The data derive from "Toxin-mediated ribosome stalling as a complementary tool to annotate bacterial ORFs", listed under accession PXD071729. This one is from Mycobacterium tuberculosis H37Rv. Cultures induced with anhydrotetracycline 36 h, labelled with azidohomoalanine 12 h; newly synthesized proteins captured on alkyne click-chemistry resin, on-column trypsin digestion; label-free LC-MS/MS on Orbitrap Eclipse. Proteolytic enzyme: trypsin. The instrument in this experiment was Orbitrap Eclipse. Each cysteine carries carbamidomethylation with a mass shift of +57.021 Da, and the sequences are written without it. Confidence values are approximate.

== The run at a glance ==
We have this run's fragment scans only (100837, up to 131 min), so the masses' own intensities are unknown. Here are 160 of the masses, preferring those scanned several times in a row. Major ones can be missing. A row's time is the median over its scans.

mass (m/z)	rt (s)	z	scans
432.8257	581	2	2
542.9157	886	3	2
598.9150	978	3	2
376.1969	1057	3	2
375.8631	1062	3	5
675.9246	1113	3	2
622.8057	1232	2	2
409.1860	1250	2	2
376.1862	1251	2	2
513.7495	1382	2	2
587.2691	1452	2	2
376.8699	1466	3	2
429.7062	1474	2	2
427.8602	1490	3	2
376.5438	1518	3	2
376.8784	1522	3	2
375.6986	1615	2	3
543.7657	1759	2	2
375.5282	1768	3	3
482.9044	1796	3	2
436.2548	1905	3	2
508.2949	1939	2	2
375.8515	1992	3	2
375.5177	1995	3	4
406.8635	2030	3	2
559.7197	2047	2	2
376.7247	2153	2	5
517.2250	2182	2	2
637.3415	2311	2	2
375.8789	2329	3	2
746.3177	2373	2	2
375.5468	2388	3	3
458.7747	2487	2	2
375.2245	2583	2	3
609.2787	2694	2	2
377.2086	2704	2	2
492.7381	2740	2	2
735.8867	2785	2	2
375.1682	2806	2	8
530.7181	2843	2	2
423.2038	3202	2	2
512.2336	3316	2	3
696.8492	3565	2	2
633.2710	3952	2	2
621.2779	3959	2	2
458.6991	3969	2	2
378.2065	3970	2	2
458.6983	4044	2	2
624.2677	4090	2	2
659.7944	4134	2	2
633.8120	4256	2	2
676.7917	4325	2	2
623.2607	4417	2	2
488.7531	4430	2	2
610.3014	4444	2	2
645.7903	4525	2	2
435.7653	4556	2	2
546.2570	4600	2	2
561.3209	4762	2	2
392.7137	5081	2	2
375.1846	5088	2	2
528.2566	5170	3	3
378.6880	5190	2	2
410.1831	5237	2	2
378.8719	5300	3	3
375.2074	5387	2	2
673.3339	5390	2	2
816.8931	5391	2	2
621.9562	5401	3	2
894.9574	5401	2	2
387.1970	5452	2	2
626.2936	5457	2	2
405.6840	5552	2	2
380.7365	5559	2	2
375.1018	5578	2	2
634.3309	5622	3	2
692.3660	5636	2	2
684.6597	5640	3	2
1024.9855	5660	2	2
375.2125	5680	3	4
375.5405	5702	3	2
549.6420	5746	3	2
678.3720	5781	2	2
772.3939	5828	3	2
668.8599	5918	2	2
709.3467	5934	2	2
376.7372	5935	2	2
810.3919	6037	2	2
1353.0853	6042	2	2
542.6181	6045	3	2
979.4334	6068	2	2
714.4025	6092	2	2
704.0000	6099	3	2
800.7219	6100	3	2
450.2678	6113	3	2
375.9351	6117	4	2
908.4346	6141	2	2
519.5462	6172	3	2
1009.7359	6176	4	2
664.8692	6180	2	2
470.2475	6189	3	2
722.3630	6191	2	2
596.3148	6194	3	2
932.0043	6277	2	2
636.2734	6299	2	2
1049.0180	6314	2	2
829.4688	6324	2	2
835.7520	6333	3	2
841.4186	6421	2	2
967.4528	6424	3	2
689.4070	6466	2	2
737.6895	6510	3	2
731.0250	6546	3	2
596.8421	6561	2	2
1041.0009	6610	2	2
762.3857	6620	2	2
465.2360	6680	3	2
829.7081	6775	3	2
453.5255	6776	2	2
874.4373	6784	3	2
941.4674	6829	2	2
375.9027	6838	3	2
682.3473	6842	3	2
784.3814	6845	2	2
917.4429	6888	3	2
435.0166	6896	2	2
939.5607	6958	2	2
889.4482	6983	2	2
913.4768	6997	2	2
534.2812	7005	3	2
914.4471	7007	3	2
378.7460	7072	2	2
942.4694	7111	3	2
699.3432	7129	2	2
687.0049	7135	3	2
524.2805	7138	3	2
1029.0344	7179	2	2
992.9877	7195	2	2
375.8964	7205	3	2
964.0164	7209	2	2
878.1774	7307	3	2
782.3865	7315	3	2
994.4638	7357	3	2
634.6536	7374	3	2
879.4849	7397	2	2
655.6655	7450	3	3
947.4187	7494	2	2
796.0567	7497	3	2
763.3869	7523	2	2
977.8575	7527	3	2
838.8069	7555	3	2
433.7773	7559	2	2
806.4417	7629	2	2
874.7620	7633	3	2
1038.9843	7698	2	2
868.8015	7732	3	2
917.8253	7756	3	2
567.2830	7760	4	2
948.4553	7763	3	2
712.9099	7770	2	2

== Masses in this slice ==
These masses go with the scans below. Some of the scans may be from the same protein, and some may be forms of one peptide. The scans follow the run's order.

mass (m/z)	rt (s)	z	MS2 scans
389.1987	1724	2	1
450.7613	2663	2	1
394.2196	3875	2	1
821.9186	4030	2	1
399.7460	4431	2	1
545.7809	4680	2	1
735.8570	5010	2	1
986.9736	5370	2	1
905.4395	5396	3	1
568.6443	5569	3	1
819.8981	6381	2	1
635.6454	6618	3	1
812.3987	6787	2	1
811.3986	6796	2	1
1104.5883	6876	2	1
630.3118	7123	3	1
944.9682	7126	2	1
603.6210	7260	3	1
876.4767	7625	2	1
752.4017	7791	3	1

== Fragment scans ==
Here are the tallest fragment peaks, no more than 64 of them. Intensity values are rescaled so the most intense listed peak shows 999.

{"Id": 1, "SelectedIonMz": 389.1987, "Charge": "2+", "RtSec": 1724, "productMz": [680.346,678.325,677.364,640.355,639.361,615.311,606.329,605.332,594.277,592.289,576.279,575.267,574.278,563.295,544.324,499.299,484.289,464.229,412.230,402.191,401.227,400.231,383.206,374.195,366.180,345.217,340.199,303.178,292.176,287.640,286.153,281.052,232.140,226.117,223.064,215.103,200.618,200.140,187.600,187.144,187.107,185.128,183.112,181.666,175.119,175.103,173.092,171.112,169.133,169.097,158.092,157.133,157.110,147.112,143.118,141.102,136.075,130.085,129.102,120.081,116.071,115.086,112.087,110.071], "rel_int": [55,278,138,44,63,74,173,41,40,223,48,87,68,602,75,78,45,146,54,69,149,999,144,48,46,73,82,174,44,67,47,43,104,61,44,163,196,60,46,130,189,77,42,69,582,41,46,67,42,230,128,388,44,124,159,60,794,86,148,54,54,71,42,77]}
Best match: VDYPAGR (confidence 99%)
Ions assigned:
y4	400.231
imm(Y)	136.075
y5	563.295
y1	175.119
y6	678.325
internal PA	169.097
y4++	200.618
a2	187.107
y3	303.178
b2	215.103
y4-NH3	383.206
y1-NH3	158.092
y2	232.140
internal PAG	226.117
internal PA-CO	141.102
y3-NH3	286.153
y1-H2O	157.110
imm(R-NH3)	112.087

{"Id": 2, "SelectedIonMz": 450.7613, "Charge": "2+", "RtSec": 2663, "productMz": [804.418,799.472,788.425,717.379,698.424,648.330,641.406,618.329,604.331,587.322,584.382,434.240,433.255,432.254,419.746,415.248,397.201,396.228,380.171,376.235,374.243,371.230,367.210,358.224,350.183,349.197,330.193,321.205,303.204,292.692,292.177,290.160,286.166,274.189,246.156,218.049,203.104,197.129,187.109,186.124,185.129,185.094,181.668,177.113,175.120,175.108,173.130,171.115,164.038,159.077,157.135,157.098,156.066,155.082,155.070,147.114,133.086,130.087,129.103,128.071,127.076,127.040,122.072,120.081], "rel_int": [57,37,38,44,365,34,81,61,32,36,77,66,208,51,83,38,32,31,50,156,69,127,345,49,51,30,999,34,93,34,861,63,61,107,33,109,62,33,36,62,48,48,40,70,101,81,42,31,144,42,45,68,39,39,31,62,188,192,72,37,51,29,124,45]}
Best match: TTGGPLAGVK (confidence 99%)
Ions assigned:
y8	698.424
y1-NH3	130.087
y3	303.204
a2	175.108
y7	641.406
y6	584.382
y1-H2O	129.103
y4	374.243
y1	147.114
b2	203.104
b2-H2O	185.094
y9	799.472
y6++	292.692
y7++	321.205

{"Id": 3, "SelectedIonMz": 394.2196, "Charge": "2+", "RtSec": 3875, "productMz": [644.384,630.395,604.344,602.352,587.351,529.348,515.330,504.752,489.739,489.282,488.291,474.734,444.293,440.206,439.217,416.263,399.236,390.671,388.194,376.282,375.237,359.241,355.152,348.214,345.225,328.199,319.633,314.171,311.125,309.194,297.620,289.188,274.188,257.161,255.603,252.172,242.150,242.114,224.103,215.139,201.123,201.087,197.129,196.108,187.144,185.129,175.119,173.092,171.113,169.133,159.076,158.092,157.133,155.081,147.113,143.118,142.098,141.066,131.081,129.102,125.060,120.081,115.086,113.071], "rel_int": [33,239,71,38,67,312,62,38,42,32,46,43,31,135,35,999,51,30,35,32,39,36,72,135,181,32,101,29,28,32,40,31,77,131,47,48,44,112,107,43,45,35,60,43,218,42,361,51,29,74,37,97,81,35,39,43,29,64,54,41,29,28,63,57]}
Best match: AEVELAR (confidence 55%) / none of these (confidence 45%)
Ions assigned:
y1	175.119
y1-NH3	158.092
y5	587.351
a2	173.092
y3	359.241
b2	201.087

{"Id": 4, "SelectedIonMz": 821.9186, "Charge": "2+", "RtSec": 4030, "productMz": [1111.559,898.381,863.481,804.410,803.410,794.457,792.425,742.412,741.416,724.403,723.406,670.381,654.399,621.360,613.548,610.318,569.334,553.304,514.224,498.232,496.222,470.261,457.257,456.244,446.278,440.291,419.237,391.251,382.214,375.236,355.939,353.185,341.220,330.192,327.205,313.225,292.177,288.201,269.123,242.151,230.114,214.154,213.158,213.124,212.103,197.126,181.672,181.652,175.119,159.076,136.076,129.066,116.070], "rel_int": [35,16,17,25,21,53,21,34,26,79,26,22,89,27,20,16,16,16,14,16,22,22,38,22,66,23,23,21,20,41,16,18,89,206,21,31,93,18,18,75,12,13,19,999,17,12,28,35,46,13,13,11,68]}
Best match: GAIVVETASASNTAGTPP (confidence 99%)
Ions assigned:
y2	213.124
b4	341.220
b3	242.151
y1	116.070
a4	313.225
b8-H2O	723.406
b8	741.416
b5	440.291
b7	670.381
y4-H2O	353.185
internal ASA-H2O	212.103
b6	569.334
internal AS	159.076
a3	214.154
internal ASA	230.114
b2	129.066

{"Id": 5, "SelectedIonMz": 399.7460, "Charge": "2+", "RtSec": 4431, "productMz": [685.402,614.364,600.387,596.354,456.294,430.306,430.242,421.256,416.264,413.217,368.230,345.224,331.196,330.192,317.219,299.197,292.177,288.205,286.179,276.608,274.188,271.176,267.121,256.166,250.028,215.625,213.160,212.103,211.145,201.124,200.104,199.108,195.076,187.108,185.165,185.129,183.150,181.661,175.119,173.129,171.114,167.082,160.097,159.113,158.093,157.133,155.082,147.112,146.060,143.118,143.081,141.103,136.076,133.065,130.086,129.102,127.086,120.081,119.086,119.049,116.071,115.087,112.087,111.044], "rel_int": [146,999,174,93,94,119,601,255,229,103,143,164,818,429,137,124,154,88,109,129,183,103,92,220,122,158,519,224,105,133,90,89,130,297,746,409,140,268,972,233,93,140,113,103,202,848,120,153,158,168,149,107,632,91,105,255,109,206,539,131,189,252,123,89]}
Best match: LAAIPTGR (confidence 95%)
Ions assigned:
y6	614.364
y1	175.119
a2	157.133
y4	430.242
b2	185.129
b3	256.166
y1-NH3	158.093
y4++	215.625
y7	685.402
imm(R-NH3)	112.087
y4-NH3	413.217
y6-H2O	596.354

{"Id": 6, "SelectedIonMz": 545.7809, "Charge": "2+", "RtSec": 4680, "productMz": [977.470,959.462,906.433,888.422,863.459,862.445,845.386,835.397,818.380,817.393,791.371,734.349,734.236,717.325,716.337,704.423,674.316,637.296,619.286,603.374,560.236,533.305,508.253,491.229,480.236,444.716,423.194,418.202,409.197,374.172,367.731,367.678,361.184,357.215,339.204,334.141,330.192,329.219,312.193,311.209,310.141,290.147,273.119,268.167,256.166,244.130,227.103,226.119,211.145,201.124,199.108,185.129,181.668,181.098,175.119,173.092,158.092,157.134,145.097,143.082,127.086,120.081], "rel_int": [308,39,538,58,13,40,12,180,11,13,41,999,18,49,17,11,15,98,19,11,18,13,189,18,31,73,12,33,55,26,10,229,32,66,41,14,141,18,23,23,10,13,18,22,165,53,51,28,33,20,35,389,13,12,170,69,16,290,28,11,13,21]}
Best match: IAATPEFADR (confidence 99%)
Ions assigned:
y6	734.349
y8	906.433
b2	185.129
y9	977.470
a2	157.134
y6++	367.678
y4	508.253
y7	835.397
y1	175.119
b3	256.166
y5	637.296
y8-H2O++	444.716
internal AT	173.092
b4	357.215
y8-H2O	888.422
y7-H2O++	409.197
internal AAT	244.130
internal PE	227.103
y6-NH3	717.325
b4-H2O	339.204
y9-H2O	959.462
internal TP	199.108
y7++	418.202
y3	361.184
y9-H2O++	480.236
internal AAT-H2O	226.119
internal AT-CO	145.097
internal PEF	374.172
imm(F)	120.081
y5-H2O	619.286
internal PEFAD	560.236
y4-NH3	491.229
a4	329.219
y2-NH3	273.119
y6-H2O	716.337
y1-NH3	158.092
internal FAD	334.141
y2	290.147
y7-H2O	817.393
internal TP-H2O	181.098
internal AA	143.082

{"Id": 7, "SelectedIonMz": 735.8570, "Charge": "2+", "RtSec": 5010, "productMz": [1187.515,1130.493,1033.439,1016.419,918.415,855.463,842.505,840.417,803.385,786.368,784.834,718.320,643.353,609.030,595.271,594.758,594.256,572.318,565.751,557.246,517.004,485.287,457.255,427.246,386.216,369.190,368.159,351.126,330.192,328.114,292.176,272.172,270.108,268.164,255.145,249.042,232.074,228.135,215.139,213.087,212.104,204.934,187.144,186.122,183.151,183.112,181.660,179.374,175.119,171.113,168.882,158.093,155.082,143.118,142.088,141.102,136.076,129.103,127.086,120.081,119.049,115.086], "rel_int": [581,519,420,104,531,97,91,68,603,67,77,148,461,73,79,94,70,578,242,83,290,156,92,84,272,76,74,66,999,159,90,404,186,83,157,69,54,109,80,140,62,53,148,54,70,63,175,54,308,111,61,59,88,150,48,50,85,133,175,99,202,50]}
Best match: LGIGPDDCASVNPR (confidence 99%)
Ions assigned:
y7	803.385
y11	1187.515
y5	572.318
y8	918.415
y10	1130.493
y6	643.353
y9	1033.439
y2	272.172
y1	175.119
y3	386.216
y10++	565.751
internal GPD	270.108
internal GP-CO	127.086
internal PDD	328.114
y2-NH3	255.145
y4	485.287
a2	143.118
internal PD	213.087
b2	171.113
internal GIG	228.135
y9-NH3	1016.419
y11++ isotope	594.758
internal GP	155.082
internal IGP	268.164
y3-NH3	369.190
y11++	594.256
internal NP	212.104
y1-NH3	158.093
internal CA	232.074

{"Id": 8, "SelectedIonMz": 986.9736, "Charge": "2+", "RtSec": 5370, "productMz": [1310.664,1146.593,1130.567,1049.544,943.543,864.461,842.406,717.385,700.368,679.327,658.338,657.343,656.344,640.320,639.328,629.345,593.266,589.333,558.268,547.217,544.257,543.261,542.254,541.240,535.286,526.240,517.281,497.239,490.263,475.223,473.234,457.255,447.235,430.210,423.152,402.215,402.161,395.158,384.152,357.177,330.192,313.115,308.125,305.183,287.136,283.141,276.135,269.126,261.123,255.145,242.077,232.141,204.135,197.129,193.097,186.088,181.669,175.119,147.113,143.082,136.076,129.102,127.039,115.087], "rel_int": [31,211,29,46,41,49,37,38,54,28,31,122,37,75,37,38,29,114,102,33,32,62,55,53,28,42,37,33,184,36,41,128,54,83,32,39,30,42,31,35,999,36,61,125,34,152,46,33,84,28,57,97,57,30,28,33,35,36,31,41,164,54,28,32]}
Best match: AAVDSGYYPGQFQVGQTGK (confidence 99%)
Ions assigned:
y11	1146.593
y5	490.263
imm(Y)	136.076
internal PGQ	283.141
y3	305.183
y6	589.333
internal PGQFQ	558.268
internal PGQF	430.210
internal SGY	308.125
y2	204.135
y1-H2O	129.102
y7-NH3	700.368
y8	864.461
y10	1049.544
b2	143.082
y5-NH3	473.234
y7	717.385
b4	357.177
internal GQT	287.136
internal GQT-H2O	269.126
internal DSGY	423.152
a2	115.087
y1	147.113

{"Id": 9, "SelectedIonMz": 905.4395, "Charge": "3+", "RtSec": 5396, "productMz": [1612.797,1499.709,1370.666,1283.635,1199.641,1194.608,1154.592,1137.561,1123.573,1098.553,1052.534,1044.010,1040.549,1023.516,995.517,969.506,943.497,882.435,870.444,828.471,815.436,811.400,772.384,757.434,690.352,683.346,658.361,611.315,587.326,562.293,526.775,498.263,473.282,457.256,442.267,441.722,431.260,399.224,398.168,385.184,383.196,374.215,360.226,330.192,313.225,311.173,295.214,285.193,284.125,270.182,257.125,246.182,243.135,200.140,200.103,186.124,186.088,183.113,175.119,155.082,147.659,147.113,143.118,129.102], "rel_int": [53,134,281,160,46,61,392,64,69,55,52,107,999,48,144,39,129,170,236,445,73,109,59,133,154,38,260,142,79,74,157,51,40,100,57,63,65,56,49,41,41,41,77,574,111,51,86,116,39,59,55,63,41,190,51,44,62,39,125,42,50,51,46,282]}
Best match: AGAVEAEPAAGAGEQVSVEVPAAAENAAR, carrying a sodium ion in place of a proton (+21.982 Da) at an undetermined site (confidence 40%) / none of these (confidence 60%)
Ions assigned:
y9	870.444
y1	175.119
y22++	1044.010
y11	1098.553
b3	200.103
y10	969.506

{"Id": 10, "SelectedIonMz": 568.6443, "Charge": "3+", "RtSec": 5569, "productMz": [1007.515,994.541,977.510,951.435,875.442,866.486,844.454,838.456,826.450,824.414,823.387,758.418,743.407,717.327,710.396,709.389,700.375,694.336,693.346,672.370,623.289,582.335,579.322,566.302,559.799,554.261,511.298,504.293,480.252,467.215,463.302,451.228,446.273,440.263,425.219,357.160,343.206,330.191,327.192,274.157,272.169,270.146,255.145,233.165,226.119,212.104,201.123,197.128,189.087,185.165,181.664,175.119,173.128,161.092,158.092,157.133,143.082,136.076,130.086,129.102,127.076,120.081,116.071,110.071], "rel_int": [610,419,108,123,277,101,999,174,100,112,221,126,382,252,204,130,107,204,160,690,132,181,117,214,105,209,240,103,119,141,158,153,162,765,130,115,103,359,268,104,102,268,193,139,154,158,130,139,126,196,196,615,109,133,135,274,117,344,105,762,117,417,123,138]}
Best match: STVITAHGVQQAAPAPR (confidence 99%)
Ions assigned:
y4	440.263
b14-H2O++	672.370
y1	175.119
b10	994.541
b3-H2O	270.146
y5	511.298
y11++	566.302
b7	710.396
y2-NH3	255.145
y6	582.335
y8	838.456
imm(H)	110.071
y1-NH3	158.092
a2	161.092
b2	189.087
y15++	758.418
b10-NH3	977.510
y14-NH3++	700.375
y3	343.206
y2	272.169
b9	866.486
Likely also present: KYTAPEISAR [z=2] - y4 446.273, y7 743.407, y8 844.454, y9 1007.515

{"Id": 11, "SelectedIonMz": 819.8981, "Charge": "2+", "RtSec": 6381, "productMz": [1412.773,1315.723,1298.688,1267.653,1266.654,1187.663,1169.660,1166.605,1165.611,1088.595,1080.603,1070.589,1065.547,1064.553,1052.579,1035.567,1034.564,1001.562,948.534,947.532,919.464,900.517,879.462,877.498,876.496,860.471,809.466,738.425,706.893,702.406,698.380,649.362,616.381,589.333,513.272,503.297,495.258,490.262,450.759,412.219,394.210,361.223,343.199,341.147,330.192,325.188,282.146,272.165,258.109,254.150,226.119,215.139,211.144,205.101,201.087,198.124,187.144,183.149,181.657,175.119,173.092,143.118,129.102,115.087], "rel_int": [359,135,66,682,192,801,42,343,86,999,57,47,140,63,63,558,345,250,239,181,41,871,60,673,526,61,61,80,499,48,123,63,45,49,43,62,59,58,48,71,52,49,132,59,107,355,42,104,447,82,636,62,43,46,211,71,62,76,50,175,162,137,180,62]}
Best match: DTLEM[+15.9949]IASENFVPR isolated at M+1 (confidence 20%) / TSDPATEKVNAWYR isolated at M+1 (confidence 5%) / none of these (confidence 75%)
Ions assigned for the leading candidate:
y1	175.119
y8	919.464

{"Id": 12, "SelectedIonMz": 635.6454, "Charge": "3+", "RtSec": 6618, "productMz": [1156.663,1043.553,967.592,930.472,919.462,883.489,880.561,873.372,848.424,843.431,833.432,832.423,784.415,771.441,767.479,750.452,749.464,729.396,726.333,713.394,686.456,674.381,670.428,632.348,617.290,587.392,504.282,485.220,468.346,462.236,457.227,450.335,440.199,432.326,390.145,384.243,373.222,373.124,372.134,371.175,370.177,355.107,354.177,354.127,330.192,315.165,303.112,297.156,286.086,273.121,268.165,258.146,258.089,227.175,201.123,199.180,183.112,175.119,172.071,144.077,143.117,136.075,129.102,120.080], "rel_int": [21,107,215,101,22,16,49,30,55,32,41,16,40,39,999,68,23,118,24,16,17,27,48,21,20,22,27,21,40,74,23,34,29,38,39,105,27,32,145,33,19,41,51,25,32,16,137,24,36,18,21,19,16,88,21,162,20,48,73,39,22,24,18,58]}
Best match: [-17.0265]-QRDTLEM[+15.9949]IASENFVPR (confidence 90%)
Ions assigned:
imm(F)	120.080
y7	848.424
y1	175.119
b7	873.372
b6	726.333
y8	919.462
b8-NH3++	485.220
y5	632.348
Likely also present: NGMSIPPALTLR [z=2] - b2 172.071, b3 303.112, b4 390.145, y7 767.479, y8 880.561, y9 967.592

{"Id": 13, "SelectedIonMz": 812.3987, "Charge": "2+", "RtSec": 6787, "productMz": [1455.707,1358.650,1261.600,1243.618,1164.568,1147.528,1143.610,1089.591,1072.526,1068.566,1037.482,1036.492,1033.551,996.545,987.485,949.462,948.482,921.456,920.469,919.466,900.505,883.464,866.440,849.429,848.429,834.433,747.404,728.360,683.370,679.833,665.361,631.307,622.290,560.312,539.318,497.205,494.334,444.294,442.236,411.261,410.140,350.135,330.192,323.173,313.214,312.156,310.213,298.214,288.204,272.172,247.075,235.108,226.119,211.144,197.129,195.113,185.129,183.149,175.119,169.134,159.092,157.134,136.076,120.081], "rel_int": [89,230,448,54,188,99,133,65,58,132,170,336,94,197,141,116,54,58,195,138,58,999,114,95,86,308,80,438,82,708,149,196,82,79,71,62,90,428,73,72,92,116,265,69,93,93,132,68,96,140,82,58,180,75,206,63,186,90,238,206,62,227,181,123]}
Best match: MDYAFLPPEINSAR (confidence 99%)
Ions assigned:
y8	883.464
y1	175.119
y9	996.545
imm(Y)	136.076
y10	1143.610
imm(F)	120.081
internal DYA	350.135
y8-NH3	866.440
b3	410.140
b2	247.075
y5	560.312
y8++	442.236
internal DYAF	497.205
Likely also present: ALLPVITGAGSPPPQSDSSTDGLVR [z=3] - b2 185.129, b3 298.214, y4 444.294, b5 494.334, y7 747.404, y8 834.433, y9 949.462, y10 1036.492, y12 1261.600, y13 1358.650, y14 1455.707

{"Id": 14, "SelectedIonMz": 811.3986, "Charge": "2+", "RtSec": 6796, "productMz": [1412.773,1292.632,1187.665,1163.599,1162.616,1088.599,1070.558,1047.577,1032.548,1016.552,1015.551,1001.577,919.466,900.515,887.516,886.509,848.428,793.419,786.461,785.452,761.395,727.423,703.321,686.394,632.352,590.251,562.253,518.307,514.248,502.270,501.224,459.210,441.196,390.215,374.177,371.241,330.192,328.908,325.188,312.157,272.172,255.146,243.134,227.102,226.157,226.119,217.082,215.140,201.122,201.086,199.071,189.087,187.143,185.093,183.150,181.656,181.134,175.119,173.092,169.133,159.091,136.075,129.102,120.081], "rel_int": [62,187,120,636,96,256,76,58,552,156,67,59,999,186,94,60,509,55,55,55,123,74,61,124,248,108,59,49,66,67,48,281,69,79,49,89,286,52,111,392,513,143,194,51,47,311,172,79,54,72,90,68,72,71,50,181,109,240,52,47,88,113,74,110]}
Against scan 12, the neutral mass is about 283.13 Da lighter. The peaks in common include scan 12's y1, y5, y7 and y8. Moved by the same mass: that scan's b7 to 590.251 (b5 here).
Best match: DTLEMIASENFVPR (confidence 99%)
Ions assigned:
y8	919.466
y10	1163.599
y9	1032.548
y2	272.172
y7	848.428
b3-H2O	312.157
b4	459.210
y5	632.352
y1	175.119
internal LE	243.134
y11	1292.632
b2	217.082
y2-NH3	255.146
y6	761.395
imm(F)	120.081
b5	590.251
b2-H2O	199.071
y3	371.241
internal TL	215.140
internal TL-CO	187.143
b4-H2O	441.196
a2	189.087
a5	562.253
internal LEM	374.177
y4	518.307

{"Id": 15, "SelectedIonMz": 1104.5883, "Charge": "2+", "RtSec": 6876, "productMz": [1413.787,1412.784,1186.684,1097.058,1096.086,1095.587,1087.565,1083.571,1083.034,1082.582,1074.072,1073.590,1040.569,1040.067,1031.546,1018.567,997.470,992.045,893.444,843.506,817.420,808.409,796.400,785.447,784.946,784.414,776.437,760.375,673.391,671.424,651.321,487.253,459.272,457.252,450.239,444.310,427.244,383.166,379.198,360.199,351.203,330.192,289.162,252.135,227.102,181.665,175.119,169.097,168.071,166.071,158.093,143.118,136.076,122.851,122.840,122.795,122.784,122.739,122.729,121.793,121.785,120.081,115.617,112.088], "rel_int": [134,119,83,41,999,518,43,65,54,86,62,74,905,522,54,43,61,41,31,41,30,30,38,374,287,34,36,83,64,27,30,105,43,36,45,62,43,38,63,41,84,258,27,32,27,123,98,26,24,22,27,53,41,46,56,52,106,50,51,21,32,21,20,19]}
Best match: EPAVAGDRPELTEATIVVAGGR (confidence 99%)
Ions assigned:
p-NH3++	1096.086
y21++ isotope	1040.569
y21++	1040.067
p-H2O++	1095.587
y15++ isotope	785.447
y15++	784.946
y14 isotope	1413.787
y14	1412.784
y1	175.119
b15-H2O++	760.375
y12	1186.684
y11	1073.590
b4-H2O	379.198
y21-NH3++	1031.546
b5-H2O	450.239
y5	459.272
y4	360.199
y9	843.506
b8	796.400
y15-NH3++	776.437
b9	893.444
b16-NH3++	817.420
b2	227.102
y3	289.162
y7	671.424
y1-NH3	158.093
internal PA	169.097
imm(R-NH3)	112.088

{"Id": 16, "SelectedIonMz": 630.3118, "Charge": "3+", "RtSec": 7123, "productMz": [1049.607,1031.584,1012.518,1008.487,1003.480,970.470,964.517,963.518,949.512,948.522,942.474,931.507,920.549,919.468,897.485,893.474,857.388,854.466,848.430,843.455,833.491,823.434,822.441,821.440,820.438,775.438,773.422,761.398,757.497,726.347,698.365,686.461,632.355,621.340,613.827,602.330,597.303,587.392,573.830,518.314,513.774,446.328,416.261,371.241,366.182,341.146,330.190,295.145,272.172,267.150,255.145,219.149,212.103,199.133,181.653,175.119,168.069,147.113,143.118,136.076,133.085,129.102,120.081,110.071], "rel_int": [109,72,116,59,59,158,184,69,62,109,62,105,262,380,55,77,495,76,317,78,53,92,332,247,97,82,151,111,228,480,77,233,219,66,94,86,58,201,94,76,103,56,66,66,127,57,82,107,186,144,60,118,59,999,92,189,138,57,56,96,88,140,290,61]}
Relative to scan 12, the neutral mass is about 16.00 Da lighter. The peaks in common include that scan's b6, y1, y5, y7 and y8. Shifted by that mass: scan 12's b7 to 857.388.
Best match: [-17.0265]-QRDTLEMIASENFVPR (confidence 99%)
Ions assigned:
b7	857.388
b6	726.347
y8	919.468
y7	848.430
imm(F)	120.081
y5	632.355
y1	175.119
y2	272.172
b8	970.470
y6	761.398
y4	518.314
y3	371.241
a8	942.474
y2-NH3	255.145
b5	597.303

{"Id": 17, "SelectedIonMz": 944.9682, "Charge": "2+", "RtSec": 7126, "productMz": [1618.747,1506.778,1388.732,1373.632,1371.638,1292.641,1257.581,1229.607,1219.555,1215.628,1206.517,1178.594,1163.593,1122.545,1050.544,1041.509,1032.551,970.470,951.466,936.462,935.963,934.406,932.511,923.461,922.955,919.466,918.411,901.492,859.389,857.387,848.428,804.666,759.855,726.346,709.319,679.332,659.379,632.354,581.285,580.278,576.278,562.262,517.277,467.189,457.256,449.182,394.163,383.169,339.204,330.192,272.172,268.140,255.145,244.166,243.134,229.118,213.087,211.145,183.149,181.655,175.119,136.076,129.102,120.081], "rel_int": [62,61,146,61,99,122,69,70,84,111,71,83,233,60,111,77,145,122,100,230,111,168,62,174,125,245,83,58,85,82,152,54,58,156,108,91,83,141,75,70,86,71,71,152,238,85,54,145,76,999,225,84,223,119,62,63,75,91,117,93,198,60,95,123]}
Same neutral mass as scan 16, in a different charge state and at about the same time. Recurring here: that scan's b6, b7, b8, y1, y2, y5, y7 and y8.
Best match: [-17.0265]-QRDTLEMIASENFVPR (confidence 99%)
Ions assigned:
y8	919.466
y10	1163.593
p-NH3++	936.462
y2	272.172
y2-NH3	255.145
y1	175.119
b6	726.346
b4-NH3	467.189
y7	848.428
b3	383.169
y9	1032.551
y5	632.354
imm(F)	120.081
b8	970.470
y11	1292.641
p-H2O++	935.963
b6-NH3	709.319
b12	1371.638
b2	268.140
b7	857.387
b9	1041.509
b5-NH3	580.278
b11	1257.581
internal LE	243.134
y13	1506.778
b13++	759.855

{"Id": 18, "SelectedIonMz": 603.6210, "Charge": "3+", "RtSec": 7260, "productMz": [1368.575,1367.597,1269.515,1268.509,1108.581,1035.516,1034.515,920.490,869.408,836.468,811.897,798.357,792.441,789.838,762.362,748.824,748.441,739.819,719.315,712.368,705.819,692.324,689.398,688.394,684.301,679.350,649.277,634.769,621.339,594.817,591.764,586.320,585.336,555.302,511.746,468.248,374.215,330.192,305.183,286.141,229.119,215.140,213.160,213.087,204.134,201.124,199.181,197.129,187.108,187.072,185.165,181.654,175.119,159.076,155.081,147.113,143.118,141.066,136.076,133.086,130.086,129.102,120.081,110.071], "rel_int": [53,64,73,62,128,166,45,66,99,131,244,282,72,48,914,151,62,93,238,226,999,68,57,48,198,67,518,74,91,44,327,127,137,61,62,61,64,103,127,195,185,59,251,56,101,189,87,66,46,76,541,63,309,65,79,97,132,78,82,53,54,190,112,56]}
Best match: ADVLLDCFRPGTCER (confidence 99%)
Ions assigned:
y11++	705.819
y12++	762.362
internal VL-CO	185.165
y10++	649.277
y9++	591.764
y1	175.119
internal VL	213.160
y13++	811.897
y6	719.315
b3	286.141
internal LD-CO	201.124
internal LD	229.119
imm(F)	120.081
y14++	869.408
internal PG	155.081
b2	187.072
a2	159.076
y8++	511.746

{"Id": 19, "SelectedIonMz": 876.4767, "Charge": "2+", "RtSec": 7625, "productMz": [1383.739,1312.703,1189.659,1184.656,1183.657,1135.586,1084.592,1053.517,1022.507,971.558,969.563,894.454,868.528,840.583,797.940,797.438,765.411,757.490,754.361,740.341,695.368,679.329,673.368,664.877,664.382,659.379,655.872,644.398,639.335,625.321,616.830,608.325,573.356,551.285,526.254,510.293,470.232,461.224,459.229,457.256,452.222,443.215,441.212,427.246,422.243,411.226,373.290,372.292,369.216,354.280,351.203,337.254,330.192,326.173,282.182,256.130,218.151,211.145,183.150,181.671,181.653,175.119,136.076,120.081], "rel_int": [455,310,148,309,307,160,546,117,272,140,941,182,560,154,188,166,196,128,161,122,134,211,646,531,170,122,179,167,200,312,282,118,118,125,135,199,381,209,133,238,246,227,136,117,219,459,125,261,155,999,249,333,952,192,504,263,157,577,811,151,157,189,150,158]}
Best match: SAPLAEVDPDIAELLAK (confidence 99%)
Ions assigned:
y9	969.563
y10	1084.592
internal APL	282.182
internal PLAE	411.226
y13	1383.739
internal PLAEVD	625.321
y12	1312.703
y11 isotope	1184.656
y11	1183.657
b3	256.130
b4-H2O	351.203
b5-H2O	422.243
internal PDIAEL	639.335
internal PLAEV	510.293
internal PDI	326.173
y15++ isotope	797.940
y6	644.398
y15++	797.438
y2	218.151
b4	369.216
internal PDIAE	526.254
y7	757.490
b6-H2O	551.285
y5	573.356

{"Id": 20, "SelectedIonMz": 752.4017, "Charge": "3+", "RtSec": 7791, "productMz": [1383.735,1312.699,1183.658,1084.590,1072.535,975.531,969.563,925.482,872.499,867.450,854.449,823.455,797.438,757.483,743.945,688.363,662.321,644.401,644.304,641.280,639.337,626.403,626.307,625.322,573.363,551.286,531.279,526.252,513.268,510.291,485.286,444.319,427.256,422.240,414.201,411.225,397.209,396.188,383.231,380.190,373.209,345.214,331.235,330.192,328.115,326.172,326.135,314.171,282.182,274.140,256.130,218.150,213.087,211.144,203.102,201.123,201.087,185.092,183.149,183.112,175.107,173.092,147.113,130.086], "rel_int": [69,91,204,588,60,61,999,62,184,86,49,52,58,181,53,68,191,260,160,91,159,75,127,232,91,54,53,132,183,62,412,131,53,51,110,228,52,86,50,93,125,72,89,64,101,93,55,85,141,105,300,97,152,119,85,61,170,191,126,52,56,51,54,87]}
Compared with scan 19, this peptide measures about 503.24 Da heavier. Recurring here: scan 19's y6, y7, y9, y10, y11, y12, y13 and y15++.
Best match: TTAVMSAPLAEVDPDIAELLAK (confidence 99%)
Ions assigned:
y9	969.563
y10	1084.590
y9++	485.286
b3-H2O	256.130
y6	644.401
internal PLAEVD	625.322
internal PLAE	411.225
y11	1183.658
b2-H2O	185.092
b7	662.321
y7	757.483
internal AE	201.087
b7-H2O	644.304
internal PDIAEL	639.337
internal DP	213.087
internal APL	282.182
internal PDIAE	526.252
y4	444.319
internal PL-CO	183.149
b4	373.209
internal PL	211.144
b3	274.140
internal DPD	328.115
y2	218.150
internal PDI	326.172
y5	573.363
y12	1312.699
y3	331.235
y1-NH3	130.086
b2	203.102
internal LAE	314.171
a4	345.214
y13	1383.735
internal PLAEV	510.291
b10-H2O	925.482
y2-NH3	201.123
b11	1072.535
y15++	797.438
a2	175.107
y1	147.113
internal IAEL	427.256
internal PDIA	397.209
internal TA	173.092
b9-H2O	854.449

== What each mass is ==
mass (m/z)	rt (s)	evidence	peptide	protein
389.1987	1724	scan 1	VDYPAGR	Peptidase M20 dimerisation domain-containing protein (I6X4J0)
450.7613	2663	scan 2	TTGGPLAGVK	far
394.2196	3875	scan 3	AEVELAR (uncertain)	Probable conserved transmembrane protein (O69637), if the peptide is right
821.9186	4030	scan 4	GAIVVETASASNTAGTPP	PPE50
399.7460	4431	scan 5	LAAIPTGR	Peptidase M20 dimerisation domain-containing protein (I6X4J0)
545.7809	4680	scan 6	IAATPEFADR	glyA1
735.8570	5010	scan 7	LGIGPDDCASVNPR	far
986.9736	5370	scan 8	AAVDSGYYPGQFQVGQTGK	etfA
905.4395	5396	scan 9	AGAVEAEPAAGAGEQVSVEVPAAAENAAR with a sodium ion in place of a proton (+21.982 Da) (unlocalised) (only a guess)	etfA, if the peptide is right
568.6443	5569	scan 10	STVITAHGVQQAAPAPR	far
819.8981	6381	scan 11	DTLEM[+15.9949]IASENFVPR isolated at M+1 (only a guess)	glyA1, if the peptide is right
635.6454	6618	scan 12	[-17.0265]-QRDTLEM[+15.9949]IASENFVPR	glyA1
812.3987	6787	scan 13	MDYAFLPPEINSAR	PPE50
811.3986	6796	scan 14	DTLEMIASENFVPR	glyA1
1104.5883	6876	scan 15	EPAVAGDRPELTEATIVVAGGR	etfA
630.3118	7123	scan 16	[-17.0265]-QRDTLEMIASENFVPR	glyA1
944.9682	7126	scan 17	[-17.0265]-QRDTLEMIASENFVPR	glyA1
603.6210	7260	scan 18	ADVLLDCFRPGTCER	far
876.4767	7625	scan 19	SAPLAEVDPDIAELLAK	glyA1
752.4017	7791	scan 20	TTAVMSAPLAEVDPDIAELLAK	glyA1

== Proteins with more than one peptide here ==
- Scans 1 and 5: 2 peptides of Peptidase M20 dimerisation domain-containing protein (Rv2522c, I6X4J0). These scans cover residues 272-278 and 460-467 of its 470 residues.
- Scans 2, 7, 10 and 18: 4 peptides of Alpha-methylacyl-CoA racemase (far, I6Y8Y0). These scans cover residues 2-11, 79-107 and 319-335 of its 359 residues.
- Scans 4 and 13: 2 peptides of Uncharacterized PPE family protein PPE50 (PPE50, Q6MX07). These scans cover residues 1-14 and 115-132 of its 132 residues.
- Scans 6, 12, 14, 16, 17, 19 and 20: 5 peptides of Serine hydroxymethyltransferase 1 (glyA1, P9WGI9). These scans cover residues 9-30, 35-50 and 285-294 of its 438 residues. Scan 11 may belong here too.
- Scans 8 and 15: 2 peptides of Electron transfer flavoprotein subunit alpha (etfA, P9WNG9). These scans cover residues 185-206 and 233-251 of its 318 residues. Scan 9 may belong here too.